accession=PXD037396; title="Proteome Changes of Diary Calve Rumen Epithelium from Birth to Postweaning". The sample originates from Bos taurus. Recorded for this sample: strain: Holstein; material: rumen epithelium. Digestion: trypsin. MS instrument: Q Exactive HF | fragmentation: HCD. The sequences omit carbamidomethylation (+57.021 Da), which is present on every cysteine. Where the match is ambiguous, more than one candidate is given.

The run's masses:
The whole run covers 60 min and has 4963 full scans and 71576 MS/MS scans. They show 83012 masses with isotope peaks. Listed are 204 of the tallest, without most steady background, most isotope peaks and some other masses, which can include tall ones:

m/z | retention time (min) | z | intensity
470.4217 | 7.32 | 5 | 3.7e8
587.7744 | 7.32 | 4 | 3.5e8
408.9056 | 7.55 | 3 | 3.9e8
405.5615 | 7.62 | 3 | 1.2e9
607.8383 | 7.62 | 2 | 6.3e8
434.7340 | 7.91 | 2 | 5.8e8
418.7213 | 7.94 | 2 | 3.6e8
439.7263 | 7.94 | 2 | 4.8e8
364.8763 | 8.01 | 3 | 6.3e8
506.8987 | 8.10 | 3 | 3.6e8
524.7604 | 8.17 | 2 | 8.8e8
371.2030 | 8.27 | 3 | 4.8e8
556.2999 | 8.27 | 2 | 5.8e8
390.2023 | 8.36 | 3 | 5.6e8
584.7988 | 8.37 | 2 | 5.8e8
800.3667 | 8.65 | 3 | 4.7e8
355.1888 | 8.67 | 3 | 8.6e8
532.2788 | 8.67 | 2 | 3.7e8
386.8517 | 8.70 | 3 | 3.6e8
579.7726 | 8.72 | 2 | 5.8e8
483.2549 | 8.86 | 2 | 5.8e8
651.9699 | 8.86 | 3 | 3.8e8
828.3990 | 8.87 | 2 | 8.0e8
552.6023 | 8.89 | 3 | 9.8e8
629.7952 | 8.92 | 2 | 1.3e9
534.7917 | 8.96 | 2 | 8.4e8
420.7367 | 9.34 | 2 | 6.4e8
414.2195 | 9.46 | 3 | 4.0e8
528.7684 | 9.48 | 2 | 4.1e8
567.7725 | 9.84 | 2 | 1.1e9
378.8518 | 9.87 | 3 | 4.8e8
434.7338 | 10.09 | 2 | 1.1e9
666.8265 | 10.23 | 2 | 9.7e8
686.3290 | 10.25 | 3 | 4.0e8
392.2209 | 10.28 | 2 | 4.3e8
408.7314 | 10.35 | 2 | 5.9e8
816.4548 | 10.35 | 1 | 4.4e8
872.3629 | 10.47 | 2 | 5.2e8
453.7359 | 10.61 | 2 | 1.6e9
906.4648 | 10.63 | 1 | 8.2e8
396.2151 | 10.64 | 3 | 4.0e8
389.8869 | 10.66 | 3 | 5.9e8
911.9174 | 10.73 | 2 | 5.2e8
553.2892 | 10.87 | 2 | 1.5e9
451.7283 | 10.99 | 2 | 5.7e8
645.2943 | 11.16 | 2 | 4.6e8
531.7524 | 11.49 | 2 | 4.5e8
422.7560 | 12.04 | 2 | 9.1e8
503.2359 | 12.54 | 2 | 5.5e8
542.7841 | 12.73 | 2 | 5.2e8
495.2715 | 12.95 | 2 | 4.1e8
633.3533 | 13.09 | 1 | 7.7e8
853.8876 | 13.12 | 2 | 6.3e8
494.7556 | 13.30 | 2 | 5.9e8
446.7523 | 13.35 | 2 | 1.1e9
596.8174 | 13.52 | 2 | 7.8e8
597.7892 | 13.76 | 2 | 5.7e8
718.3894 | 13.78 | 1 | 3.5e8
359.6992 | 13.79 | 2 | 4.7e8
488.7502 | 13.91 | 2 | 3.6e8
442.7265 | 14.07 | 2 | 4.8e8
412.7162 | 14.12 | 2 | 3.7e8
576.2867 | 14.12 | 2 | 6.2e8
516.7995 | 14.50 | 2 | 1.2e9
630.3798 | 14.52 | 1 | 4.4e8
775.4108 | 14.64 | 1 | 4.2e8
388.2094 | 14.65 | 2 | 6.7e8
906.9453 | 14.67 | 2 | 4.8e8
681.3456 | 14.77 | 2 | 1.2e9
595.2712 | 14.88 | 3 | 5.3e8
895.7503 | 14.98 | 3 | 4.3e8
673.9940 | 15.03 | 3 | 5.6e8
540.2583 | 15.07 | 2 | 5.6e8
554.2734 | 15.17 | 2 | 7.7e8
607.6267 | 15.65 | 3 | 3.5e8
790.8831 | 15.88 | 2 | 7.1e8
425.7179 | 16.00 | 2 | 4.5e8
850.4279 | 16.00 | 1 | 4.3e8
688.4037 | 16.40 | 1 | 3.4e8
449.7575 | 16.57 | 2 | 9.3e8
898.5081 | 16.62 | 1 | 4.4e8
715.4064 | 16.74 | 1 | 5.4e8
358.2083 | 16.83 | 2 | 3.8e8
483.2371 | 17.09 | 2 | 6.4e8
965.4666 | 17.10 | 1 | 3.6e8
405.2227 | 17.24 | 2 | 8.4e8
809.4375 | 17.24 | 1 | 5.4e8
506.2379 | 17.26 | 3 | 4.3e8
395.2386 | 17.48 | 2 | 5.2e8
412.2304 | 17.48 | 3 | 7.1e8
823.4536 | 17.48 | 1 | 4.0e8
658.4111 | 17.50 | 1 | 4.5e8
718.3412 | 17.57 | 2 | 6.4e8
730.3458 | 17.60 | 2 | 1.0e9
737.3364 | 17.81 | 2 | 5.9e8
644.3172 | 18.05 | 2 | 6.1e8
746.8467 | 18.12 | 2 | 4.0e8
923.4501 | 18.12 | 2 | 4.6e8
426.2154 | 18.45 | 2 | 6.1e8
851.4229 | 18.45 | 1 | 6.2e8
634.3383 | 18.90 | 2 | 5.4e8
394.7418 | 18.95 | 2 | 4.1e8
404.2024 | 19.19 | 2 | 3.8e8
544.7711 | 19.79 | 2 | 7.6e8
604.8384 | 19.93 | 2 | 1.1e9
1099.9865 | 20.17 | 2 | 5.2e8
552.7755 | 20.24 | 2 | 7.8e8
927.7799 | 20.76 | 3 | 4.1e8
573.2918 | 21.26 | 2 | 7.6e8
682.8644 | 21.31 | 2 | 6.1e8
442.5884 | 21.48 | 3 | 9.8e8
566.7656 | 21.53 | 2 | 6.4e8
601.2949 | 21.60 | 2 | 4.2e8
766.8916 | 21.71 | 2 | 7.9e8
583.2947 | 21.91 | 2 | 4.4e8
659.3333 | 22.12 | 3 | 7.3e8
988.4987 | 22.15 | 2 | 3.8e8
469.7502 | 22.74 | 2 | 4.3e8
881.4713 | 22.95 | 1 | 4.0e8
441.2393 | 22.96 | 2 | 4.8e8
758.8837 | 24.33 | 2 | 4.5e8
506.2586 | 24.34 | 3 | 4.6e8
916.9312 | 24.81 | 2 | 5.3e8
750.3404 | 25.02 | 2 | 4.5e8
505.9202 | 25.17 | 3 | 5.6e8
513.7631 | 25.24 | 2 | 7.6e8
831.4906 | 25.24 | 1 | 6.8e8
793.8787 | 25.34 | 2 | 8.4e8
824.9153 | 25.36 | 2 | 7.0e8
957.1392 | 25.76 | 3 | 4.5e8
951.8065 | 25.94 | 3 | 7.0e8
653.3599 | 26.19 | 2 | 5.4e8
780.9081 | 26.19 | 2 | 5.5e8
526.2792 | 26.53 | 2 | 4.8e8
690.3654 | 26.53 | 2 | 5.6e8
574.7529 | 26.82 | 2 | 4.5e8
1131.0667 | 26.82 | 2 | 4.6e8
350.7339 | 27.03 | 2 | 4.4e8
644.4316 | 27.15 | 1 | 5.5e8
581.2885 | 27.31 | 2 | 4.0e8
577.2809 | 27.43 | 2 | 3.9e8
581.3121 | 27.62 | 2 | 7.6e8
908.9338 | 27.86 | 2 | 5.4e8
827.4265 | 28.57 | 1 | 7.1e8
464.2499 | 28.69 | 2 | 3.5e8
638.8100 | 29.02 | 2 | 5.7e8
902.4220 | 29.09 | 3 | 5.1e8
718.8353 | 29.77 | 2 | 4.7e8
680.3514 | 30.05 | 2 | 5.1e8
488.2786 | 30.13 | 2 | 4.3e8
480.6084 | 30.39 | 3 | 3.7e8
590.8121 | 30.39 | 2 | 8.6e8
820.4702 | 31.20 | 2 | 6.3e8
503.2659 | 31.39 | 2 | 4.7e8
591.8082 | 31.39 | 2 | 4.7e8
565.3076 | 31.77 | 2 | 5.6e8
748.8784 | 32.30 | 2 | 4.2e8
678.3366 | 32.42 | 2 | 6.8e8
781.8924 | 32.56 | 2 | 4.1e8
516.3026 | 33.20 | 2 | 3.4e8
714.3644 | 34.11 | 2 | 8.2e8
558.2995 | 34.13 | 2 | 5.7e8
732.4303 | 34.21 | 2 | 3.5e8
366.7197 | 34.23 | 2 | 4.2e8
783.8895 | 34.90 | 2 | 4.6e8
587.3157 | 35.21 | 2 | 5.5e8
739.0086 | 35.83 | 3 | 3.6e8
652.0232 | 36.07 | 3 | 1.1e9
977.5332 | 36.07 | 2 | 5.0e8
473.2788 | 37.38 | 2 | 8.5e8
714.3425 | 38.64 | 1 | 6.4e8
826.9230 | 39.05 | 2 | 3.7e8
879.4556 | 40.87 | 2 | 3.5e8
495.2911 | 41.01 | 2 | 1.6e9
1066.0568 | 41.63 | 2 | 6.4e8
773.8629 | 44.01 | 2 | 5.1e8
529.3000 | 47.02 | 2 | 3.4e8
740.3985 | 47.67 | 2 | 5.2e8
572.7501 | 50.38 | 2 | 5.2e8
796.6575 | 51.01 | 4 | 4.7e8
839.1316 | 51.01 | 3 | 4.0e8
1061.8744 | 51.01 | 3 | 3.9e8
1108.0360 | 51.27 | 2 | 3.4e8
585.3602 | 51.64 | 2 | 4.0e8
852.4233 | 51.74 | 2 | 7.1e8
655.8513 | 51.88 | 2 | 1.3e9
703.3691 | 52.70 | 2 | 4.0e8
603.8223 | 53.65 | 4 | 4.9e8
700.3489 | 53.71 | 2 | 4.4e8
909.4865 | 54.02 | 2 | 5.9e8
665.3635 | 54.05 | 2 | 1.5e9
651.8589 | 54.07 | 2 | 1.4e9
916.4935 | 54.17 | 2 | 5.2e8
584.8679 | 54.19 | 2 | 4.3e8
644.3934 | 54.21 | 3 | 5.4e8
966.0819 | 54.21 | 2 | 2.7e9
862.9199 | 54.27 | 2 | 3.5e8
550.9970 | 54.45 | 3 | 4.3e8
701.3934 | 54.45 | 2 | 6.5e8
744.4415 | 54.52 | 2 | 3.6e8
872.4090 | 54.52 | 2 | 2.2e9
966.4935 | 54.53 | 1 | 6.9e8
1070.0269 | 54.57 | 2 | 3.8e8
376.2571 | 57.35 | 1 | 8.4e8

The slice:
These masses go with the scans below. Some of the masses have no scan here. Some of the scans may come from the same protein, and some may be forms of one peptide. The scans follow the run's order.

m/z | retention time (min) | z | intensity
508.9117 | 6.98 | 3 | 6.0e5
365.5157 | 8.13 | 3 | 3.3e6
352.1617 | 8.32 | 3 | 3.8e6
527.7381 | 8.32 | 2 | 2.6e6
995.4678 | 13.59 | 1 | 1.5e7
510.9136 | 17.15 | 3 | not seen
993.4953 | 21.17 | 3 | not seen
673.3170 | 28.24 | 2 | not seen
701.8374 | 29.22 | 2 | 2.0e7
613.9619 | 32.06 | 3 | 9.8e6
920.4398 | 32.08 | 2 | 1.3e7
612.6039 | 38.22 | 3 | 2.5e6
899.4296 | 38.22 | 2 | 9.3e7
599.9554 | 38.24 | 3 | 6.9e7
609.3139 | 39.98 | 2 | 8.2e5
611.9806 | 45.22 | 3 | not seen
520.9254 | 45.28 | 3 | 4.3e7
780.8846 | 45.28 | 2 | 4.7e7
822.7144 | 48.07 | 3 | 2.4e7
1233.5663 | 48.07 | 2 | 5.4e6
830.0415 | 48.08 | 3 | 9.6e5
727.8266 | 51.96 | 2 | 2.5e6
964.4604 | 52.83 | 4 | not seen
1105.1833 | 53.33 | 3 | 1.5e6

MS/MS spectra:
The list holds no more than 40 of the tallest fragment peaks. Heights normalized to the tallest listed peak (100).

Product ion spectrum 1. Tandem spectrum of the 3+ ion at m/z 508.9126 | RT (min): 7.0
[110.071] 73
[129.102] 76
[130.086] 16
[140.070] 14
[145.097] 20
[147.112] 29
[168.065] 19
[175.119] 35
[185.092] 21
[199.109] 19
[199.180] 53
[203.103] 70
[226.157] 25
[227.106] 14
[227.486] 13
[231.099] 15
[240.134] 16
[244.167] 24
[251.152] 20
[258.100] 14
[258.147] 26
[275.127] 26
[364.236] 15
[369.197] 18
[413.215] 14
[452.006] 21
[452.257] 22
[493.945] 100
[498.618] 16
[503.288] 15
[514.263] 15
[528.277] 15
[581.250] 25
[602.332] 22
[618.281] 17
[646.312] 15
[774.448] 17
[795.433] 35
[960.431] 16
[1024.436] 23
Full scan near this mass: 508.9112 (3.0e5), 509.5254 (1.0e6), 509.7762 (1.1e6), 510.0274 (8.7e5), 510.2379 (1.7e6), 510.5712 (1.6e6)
Labelled peaks: y1 at 147.11; y5 at 646.31; y9 at 1024.44; y10++ at 581.25; b3 at 364.24; b4++ at 251.15; y1-H2O at 129.10; y1-NH3 at 130.09; y2-NH3 at 258.15; y4-NH3 at 514.26; y9-CH4SO at 960.43; a2 at 199.18; immonium H at 110.07
Interpretation: IIHHSGSM(ox)DQQQK (fairly confident)
Protein: 1-phosphatidylinositol 4,5-bisphosphate phosphodiesterase delta-1 (PLCD1, P10895)

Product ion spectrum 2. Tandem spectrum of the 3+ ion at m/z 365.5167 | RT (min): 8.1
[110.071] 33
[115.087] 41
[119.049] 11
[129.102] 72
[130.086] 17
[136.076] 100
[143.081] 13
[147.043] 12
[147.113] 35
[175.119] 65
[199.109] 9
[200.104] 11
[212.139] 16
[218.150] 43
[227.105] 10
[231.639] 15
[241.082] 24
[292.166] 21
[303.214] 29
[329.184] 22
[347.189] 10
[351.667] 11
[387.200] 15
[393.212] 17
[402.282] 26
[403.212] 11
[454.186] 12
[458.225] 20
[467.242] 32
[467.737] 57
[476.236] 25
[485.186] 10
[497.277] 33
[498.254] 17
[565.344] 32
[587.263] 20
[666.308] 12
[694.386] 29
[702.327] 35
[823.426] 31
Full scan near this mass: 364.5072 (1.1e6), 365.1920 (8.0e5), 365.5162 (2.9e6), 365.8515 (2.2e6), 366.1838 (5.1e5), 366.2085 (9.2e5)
Labelled peaks: y1 at 147.11; y2 at 218.15; y3 at 347.19; y4 at 476.24; y6 at 702.33; y6++ at 351.67; b2 at 292.17; b3 at 393.21; y1-H2O at 129.10; y1-NH3 at 130.09; y3-H2O at 329.18; y4-H2O at 458.23; y5-H2O at 587.26; int. PEEE at 485.19; immonium Y at 136.08
Interpretation: YKTPEEEAK (confident)
Protein: Collagen alpha-1(XII) chain (COL12A1, F1N401)

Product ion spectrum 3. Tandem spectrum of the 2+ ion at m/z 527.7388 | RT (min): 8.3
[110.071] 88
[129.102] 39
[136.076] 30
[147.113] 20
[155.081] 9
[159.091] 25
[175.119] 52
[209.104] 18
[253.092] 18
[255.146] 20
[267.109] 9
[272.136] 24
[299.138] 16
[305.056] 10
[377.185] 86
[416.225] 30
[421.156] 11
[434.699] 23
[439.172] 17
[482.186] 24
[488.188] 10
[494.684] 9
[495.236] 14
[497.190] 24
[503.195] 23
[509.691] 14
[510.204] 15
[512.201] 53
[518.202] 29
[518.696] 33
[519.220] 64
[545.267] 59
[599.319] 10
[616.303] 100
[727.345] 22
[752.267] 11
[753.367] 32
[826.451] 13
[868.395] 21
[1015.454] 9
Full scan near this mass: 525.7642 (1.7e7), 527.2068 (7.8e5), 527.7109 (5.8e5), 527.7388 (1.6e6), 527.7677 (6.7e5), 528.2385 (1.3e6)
Labelled peaks: y1 at 175.12; y4 at 416.23; y5 at 545.27; y6 at 616.30; y7 at 753.37; y7++ at 377.19; y8 at 868.40; y8++ at 434.70; b3 at 439.17; b4 at 510.20; y2-NH3 at 255.15; b3-H2O at 421.16; precursor-NH3++ at 519.22; int. HA at 209.10; int. DH at 253.09; immonium H at 110.07; immonium W at 159.09
Interpretation: WDHAEGSPR (confident)
Protein: Collagen alpha-1(XII) chain (COL12A1, F1N401)

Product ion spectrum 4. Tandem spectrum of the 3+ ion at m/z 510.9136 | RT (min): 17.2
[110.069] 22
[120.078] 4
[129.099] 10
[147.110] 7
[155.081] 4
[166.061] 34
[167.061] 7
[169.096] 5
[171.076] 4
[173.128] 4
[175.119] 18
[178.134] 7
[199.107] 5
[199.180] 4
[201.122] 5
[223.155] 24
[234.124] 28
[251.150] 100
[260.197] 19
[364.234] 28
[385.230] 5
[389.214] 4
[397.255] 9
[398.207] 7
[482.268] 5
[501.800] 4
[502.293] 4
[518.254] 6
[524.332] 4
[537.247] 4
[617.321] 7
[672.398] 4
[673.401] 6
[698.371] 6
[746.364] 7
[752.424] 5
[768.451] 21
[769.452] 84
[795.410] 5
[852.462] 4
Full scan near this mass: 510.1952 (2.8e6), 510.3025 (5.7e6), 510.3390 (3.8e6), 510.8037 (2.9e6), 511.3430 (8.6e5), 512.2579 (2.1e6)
Labelled peaks: y1 at 175.12; y3 at 389.21; y4 at 518.25; y5 at 617.32; y6 at 746.36; b2 at 199.11
Interpretation: TPEEEAKEVEVDR (fairly confident)
Protein: Collagen alpha-1(XII) chain (COL12A1, F1N401)

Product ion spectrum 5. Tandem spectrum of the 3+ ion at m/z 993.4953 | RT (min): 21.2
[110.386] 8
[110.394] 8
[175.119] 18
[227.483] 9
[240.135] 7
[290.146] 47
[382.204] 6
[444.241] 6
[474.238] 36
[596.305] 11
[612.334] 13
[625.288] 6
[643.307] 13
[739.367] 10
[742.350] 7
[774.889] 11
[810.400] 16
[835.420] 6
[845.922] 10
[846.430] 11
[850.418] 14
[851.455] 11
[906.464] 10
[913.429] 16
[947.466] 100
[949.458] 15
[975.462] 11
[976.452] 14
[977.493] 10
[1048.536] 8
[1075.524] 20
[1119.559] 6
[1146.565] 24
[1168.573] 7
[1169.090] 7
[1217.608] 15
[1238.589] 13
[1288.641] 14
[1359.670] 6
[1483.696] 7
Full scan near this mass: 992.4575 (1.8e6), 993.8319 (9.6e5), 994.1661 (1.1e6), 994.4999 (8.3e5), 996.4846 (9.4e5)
Labelled peaks: y1 at 175.12; y8 at 850.42; y9 at 947.47; y9++ at 474.24; y10 at 1075.52; y11 at 1146.57; y12 at 1217.61; y13 at 1288.64; y14 at 1359.67; y20++ at 906.46; y25++ at 1168.57; b7 at 643.31; b13 at 1238.59; b16++ at 739.37; b17++ at 774.89; b18++ at 810.40; b19++ at 845.92; b7-H2O at 625.29; int. APA at 240.14; int. PDKPSA at 596.31; b19++ isotope at 846.43
Interpretation: GVAEASQPDKPSAPAAAAAAAAQPPASHGPER (fairly confident)
Protein: BAG family molecular chaperone regulator 3 (BAG3, F1MIU2)

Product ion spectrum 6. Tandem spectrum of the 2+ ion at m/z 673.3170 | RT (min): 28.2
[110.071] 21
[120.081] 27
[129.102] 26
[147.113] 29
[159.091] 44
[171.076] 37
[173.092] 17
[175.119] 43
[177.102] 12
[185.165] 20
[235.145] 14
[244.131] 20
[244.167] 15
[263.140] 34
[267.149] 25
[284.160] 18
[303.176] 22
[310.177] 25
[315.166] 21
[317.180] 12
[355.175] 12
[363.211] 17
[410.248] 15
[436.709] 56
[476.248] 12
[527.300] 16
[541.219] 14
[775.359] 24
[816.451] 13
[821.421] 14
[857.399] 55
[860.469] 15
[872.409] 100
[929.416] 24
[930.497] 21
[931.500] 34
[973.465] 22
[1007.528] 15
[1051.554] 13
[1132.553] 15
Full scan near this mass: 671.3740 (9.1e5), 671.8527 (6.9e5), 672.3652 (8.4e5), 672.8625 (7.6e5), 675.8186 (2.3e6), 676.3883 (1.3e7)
Labelled peaks: y1 at 175.12; y4 at 476.25; y7 at 775.36; y8 at 872.41; y8++ at 436.71; y9 at 973.47; b3-H2O at 355.18; immonium W at 159.09
Interpretation: VSWTPPSDSVDR (fairly confident)
Protein: Collagen alpha-1(XII) chain (COL12A1, F1N401)

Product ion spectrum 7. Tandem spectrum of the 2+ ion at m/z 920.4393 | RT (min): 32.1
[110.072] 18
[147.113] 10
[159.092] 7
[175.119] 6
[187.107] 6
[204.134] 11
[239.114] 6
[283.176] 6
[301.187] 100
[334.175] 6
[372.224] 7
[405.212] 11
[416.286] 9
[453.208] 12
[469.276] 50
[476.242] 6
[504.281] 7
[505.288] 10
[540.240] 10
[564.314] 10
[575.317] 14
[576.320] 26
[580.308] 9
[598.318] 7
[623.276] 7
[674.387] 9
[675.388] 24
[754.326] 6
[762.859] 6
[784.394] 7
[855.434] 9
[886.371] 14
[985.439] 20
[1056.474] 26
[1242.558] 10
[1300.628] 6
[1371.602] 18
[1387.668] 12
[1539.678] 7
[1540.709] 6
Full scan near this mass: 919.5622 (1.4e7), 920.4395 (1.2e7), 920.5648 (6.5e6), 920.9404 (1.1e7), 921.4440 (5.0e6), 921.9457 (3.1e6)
Labelled peaks: y1 at 147.11; y2 at 204.13; y3 at 301.19; y4 at 372.22; y5 at 469.28; y6 at 598.32; y7 at 784.39; y8 at 855.43; y12 at 1300.63; y13 at 1387.67; y14++ at 762.86; b4 at 453.21; b5 at 540.24; b8 at 886.37; b9 at 985.44; b10 at 1056.47; b11 at 1242.56; b12 at 1371.60; b14 at 1539.68; y3-H2O at 283.18; y6-H2O at 580.31; b6-H2O at 623.28; b7-H2O at 754.33; a2 at 187.11; int. TH at 239.11; immonium H at 110.07; immonium W at 159.09
Interpretation: DVTHSTMNVAWEPAPGK (confident)
Protein: Collagen alpha-1(XII) chain (COL12A1, F1N401)

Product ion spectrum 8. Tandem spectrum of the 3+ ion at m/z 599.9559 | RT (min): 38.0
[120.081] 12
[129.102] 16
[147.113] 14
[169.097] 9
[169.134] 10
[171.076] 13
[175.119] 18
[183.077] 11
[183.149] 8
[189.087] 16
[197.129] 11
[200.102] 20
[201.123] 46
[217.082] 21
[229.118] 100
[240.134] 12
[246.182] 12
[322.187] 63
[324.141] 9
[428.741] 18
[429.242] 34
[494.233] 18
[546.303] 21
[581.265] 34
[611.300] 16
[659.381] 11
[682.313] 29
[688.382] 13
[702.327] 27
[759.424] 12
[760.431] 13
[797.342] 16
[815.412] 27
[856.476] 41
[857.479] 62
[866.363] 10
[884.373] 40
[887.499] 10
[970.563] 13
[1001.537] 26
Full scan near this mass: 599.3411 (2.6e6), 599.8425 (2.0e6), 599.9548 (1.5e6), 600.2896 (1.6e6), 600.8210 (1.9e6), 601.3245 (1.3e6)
Labelled peaks: y1 at 175.12; y2 at 322.19; y4 at 494.23; y5 at 581.27; y6 at 682.31; y7 at 797.34; y8 at 884.37; b2 at 217.08; b6 at 702.33; b7 at 815.41; y8-H2O at 866.36; a2 at 189.09; immonium F at 120.08
Interpretation: TDLEKDIVSDTSGDFR (confident)
Protein: Annexin A2 (ANXA2, P04272)
Likely co-fragmented peptide: AQNDLIWNVK, 2+, precursor 600.82. Ions: y1 at 147.11; b2 at 200.10; y2 at 246.18; y4 at 546.30; y5 at 659.38; y7 at 887.50; y8 at 1001.54

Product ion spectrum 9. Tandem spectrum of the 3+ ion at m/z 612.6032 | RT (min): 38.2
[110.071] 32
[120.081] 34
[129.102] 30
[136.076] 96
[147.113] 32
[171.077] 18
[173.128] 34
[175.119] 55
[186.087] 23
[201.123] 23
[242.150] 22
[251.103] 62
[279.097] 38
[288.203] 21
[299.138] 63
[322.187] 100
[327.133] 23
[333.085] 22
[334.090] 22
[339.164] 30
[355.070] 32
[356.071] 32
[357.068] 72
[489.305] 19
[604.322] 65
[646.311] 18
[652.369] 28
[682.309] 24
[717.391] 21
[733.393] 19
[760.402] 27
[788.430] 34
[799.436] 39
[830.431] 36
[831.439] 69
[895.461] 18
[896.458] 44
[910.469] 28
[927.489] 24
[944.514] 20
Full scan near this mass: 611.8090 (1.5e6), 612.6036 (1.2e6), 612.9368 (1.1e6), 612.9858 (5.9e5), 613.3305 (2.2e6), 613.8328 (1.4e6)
Labelled peaks: y1 at 175.12; y2 at 322.19; y6 at 682.31; immonium F at 120.08
Interpretation: TDLEKDIVSDTSGDFR and a calcium ion in place of two protons (+37.947 Da), position not fixed by the fragments (doubtful)
Protein: Annexin A2 (ANXA2, P04272), if the peptide is right

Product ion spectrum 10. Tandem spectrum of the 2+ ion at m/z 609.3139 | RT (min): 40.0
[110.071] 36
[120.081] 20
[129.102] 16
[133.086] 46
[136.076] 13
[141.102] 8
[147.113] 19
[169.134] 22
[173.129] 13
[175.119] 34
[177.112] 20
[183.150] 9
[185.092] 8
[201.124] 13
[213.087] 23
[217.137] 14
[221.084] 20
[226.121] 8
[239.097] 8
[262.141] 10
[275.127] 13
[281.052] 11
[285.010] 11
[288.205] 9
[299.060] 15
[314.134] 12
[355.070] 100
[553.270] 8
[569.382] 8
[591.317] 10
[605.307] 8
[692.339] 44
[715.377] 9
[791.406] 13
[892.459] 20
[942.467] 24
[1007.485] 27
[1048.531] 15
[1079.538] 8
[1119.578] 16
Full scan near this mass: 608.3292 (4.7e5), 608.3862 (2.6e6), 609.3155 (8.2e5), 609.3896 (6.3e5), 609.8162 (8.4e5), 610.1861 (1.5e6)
Labelled peaks: y1 at 175.12; y5 at 605.31; y6 at 692.34; y7 at 791.41; y8 at 892.46; y9 at 1007.49; a2 at 183.15; int. PDT at 314.13
Interpretation: LPDTVSAIMDR (confident)
Protein: Aminopeptidase N (ANPEP, P79098)

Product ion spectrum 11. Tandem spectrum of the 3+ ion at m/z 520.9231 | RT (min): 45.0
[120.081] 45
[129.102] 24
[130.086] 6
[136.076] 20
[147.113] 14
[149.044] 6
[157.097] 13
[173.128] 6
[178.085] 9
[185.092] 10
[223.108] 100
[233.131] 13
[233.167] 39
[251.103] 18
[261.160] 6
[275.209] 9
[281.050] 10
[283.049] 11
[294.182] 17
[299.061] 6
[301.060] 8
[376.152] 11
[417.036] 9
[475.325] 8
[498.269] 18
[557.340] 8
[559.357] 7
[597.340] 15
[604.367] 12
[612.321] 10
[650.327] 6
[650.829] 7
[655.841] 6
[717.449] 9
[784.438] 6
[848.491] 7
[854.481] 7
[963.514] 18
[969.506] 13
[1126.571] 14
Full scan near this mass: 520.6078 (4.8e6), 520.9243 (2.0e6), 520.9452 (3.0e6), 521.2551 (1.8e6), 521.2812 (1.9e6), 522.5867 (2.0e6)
Labelled peaks: y1 at 147.11; y2 at 275.21; y4 at 475.33; y5 at 604.37; y6 at 717.45; y7 at 848.49; y8 at 963.51; y9 at 1126.57; y10++ at 612.32; y11++ at 655.84; b2 at 251.10; y1-H2O at 129.10; y1-NH3 at 130.09; a2 at 223.11; int. SP-CO at 157.10; int. SP at 185.09; int. PYD at 376.15; immonium Y at 136.08
Interpretation: SYSPYDMLESIKK (confident)
Protein: Annexin A2 (ANXA2, P04272)

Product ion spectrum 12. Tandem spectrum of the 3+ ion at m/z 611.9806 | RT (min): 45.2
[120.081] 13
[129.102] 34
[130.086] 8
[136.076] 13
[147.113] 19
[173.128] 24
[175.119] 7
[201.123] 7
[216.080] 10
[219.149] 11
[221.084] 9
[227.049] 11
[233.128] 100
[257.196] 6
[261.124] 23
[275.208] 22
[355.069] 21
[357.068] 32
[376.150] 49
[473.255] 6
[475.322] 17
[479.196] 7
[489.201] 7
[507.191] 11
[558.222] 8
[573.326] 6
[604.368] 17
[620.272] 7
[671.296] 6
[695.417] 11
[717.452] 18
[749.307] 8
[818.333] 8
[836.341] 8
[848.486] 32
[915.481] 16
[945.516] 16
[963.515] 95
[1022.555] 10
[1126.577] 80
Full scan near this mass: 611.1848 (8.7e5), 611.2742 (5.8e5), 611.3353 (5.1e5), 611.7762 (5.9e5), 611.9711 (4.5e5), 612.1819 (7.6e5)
Labelled peaks: no ion series assigned
Interpretation: unknown

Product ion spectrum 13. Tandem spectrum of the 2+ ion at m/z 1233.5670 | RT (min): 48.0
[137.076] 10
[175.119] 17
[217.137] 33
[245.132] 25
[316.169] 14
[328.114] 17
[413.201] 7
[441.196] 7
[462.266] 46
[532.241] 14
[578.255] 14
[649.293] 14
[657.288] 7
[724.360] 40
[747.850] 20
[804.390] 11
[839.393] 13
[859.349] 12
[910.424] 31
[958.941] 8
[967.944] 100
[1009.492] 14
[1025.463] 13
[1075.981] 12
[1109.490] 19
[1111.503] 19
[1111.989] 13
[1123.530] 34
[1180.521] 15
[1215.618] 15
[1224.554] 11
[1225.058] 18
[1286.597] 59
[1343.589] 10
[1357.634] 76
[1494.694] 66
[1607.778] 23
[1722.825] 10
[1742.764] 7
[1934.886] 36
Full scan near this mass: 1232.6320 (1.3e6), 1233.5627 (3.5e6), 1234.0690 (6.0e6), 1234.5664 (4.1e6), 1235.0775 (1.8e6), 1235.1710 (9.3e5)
Labelled peaks: y1 at 175.12; y4 at 462.27; y6 at 724.36; y7 at 839.39; y8 at 910.42; y9 at 1009.49; y10 at 1123.53; y11 at 1286.60; y12 at 1357.63; y13 at 1494.69; y13++ at 747.85; y14 at 1607.78; y14++ at 804.39; y17 at 1934.89; y17++ at 967.94; y18++ at 1025.46; y19++ at 1075.98; y20++ at 1111.50; b2 at 245.13; b3 at 316.17; b5 at 532.24; b8 at 859.35; b10 at 1109.49; b11 at 1180.52; b12 at 1343.59; b16 at 1742.76; y17-H2O++ at 958.94; a2 at 217.14; precursor-H2O++ at 1224.55; precursor-NH3++ at 1225.06; int. DPD at 328.11; int. PDDI at 441.20; int. PDDIH at 578.26; int. PDDIHA at 649.29
Interpretation: MIATDPDDIHAYNVADFDSLSR (confident)
Protein: Collagen alpha-1(XII) chain (COL12A1, F1N401)

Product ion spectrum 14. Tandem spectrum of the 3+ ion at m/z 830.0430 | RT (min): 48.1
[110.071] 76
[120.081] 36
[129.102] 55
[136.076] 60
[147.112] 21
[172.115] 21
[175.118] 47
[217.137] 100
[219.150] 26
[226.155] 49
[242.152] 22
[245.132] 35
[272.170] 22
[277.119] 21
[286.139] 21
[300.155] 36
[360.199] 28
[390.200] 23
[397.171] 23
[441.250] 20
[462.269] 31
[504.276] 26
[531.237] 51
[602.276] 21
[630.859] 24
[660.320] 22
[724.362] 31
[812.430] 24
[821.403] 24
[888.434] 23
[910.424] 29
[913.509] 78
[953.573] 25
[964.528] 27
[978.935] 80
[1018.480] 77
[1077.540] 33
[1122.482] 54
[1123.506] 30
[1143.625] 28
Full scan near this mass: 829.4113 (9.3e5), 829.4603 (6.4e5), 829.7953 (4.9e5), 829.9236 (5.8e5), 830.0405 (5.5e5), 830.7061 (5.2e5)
Labelled peaks: y1 at 175.12; y4 at 462.27; y6 at 724.36; y8 at 910.42; y17++ at 978.94; y20++ at 1122.48; b2 at 245.13; a2 at 217.14; int. VAD at 286.14; immonium H at 110.07; immonium F at 120.08; immonium Y at 136.08
Interpretation: MIATDPDDIHAYNVADFDSLSR, carrying a sodium ion in place of a proton (+21.982 Da) at an undetermined site (tentative)
Protein: Collagen alpha-1(XII) chain (COL12A1, F1N401), if the peptide is right

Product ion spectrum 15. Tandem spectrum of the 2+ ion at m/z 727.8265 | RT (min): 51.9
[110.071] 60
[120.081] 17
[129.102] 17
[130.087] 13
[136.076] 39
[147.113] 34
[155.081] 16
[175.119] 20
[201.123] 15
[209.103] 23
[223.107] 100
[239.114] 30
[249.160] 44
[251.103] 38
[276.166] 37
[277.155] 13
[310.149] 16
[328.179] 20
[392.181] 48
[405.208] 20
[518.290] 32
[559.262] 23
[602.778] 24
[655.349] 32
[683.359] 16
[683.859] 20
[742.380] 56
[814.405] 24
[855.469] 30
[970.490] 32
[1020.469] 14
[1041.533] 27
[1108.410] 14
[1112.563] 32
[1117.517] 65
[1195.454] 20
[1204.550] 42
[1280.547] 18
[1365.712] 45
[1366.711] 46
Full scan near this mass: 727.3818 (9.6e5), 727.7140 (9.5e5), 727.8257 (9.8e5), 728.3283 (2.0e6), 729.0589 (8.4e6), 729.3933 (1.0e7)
Compared with scan 11, the neutral mass is about 106.11 Da lighter. Shared peaks include scan 11's b2 and y1. Shifted by that mass, divided by the ion's charge: that scan's y7 to 742.38 (y6 here), y9 to 1020.47 (y8 here), y10++ to 559.26 (y9++ here), y11++ to 602.78 (y10++ here).
Labelled peaks: y1 at 147.11; y6 at 742.38; y8 at 1020.47; y9 at 1117.52; y9++ at 559.26; y10 at 1204.55; y10++ at 602.78; b2 at 251.10; b9 at 1108.41; b10 at 1195.45; y1-H2O at 129.10; y1-NH3 at 130.09; a2 at 223.11; immonium Y at 136.08
Interpretation: SYSPYDMLESIK plus a sodium ion in place of a proton (+21.982 Da), site not determined (fairly confident)
Protein: Annexin A2 (ANXA2, P04272)

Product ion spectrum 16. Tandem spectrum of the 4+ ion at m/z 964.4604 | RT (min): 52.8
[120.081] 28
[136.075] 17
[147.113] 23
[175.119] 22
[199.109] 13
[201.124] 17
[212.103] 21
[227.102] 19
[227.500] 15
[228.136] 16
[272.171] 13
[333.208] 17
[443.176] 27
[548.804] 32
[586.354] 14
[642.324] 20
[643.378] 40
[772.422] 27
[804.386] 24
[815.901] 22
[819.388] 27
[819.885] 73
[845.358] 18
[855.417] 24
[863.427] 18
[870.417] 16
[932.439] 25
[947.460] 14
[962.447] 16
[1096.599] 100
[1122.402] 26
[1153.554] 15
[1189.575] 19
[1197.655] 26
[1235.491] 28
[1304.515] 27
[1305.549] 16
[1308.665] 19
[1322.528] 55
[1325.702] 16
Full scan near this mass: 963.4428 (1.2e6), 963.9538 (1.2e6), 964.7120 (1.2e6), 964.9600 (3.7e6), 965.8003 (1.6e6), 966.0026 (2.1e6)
Labelled peaks: y1 at 147.11; y3 at 333.21; y6 at 586.35; y7 at 643.38; y8 at 772.42; y11 at 1096.60; y11++ at 548.80; y12 at 1197.66; y13 at 1325.70; b10 at 1122.40; b11 at 1235.49; b12 at 1322.53; y13-NH3 at 1308.67; b12-H2O at 1304.52; int. TP at 199.11; int. LS at 201.12; int. PN at 212.10; int. PE at 227.10; int. PETD at 443.18; immonium F at 120.08; immonium Y at 136.08
Interpretation: GSETSHCFTDLSPETDYGVTVFVQTPNLEGPGVSVK (fairly confident)
Protein: Collagen alpha-1(XII) chain (COL12A1, F1N401)

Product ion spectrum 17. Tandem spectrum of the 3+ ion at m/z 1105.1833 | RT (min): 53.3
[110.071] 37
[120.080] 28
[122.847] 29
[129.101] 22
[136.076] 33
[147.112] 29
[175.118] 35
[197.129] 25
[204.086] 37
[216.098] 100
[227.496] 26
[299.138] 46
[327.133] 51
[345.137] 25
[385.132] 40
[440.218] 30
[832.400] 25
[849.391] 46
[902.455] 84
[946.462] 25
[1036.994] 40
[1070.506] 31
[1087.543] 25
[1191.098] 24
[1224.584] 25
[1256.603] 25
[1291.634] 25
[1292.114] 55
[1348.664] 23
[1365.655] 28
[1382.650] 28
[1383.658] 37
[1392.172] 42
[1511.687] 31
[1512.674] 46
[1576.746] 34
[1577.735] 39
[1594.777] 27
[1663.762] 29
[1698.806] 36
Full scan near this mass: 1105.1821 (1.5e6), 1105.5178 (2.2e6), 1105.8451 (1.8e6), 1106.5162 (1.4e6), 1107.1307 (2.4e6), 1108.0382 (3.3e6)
Labelled peaks: y1 at 147.11; y11 at 1365.66; y13 at 1576.75; y14 at 1663.76; y14++ at 832.40; y18++ at 1070.51; y22++ at 1291.63; b2 at 216.10; b3 at 345.14; y1-H2O at 129.10; y24-H2O++ at 1382.65; b3-H2O at 327.13; b4-NH3 at 385.13; immonium F at 120.08; immonium Y at 136.08
Interpretation: SQEGESIAEEISFLESPNPENKDYEELTK selected as M+1 (tentative)
Protein: Protein sel-1 homolog 1 (SEL1L, F1MGJ5), if the peptide is right

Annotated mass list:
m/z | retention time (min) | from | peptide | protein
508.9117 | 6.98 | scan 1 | IIHHSGSM(ox)DQQQK | PLCD1
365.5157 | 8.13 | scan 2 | YKTPEEEAK | COL12A1
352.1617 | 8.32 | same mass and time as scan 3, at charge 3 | WDHAEGSPR | COL12A1
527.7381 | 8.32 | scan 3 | WDHAEGSPR | COL12A1
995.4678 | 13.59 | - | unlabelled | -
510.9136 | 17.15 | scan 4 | TPEEEAKEVEVDR | COL12A1
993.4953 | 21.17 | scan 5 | GVAEASQPDKPSAPAAAAAAAAQPPASHGPER | BAG3
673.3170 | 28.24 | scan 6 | VSWTPPSDSVDR | COL12A1
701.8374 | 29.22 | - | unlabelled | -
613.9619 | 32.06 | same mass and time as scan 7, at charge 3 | DVTHSTMNVAWEPAPGK | COL12A1
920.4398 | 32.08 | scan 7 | DVTHSTMNVAWEPAPGK | COL12A1
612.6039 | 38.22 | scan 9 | TDLEKDIVSDTSGDFR plus a calcium ion in place of two protons (+37.947 Da), site not determined (only a guess) | ANXA2, if the peptide is right
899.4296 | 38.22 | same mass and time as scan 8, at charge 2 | TDLEKDIVSDTSGDFR | ANXA2
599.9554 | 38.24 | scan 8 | TDLEKDIVSDTSGDFR | ANXA2
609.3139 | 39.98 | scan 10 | LPDTVSAIMDR | ANPEP
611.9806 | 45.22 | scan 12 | unlabelled | -
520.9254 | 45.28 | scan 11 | SYSPYDMLESIKK | ANXA2
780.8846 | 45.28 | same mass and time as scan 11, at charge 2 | SYSPYDMLESIKK | ANXA2
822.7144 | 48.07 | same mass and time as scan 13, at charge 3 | MIATDPDDIHAYNVADFDSLSR | COL12A1
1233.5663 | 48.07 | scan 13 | MIATDPDDIHAYNVADFDSLSR | COL12A1
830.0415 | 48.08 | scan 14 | MIATDPDDIHAYNVADFDSLSR plus a sodium ion in place of a proton (+21.982 Da), site not determined (only a guess) | COL12A1, if the peptide is right
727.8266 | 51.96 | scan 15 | SYSPYDMLESIK with a sodium ion in place of a proton (+21.982 Da) (unlocalised) | ANXA2
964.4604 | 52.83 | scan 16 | GSETSHCFTDLSPETDYGVTVFVQTPNLEGPGVSVK | COL12A1
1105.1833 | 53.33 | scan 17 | SQEGESIAEEISFLESPNPENKDYEELTK selected as M+1 (only a guess) | SEL1L, if the peptide is right

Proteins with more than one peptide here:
- Scans 2, 3, 4, 6, 7, 13 and 16: 7 peptides of Collagen alpha-1(XII) chain (COL12A1, F1N401). These scans cover residues 1345-1366, 1403-1414, 1576-1592, 1600-1614, 1866-1874 and 2254-2289 of its 3065 residues. Scan 14 may belong here too.
- Scans 8, 11 and 15: 3 peptides of Annexin A2 (ANXA2, P04272). These scans cover residues 153-168 and 234-246 of its 339 residues. Scan 9 may belong here too.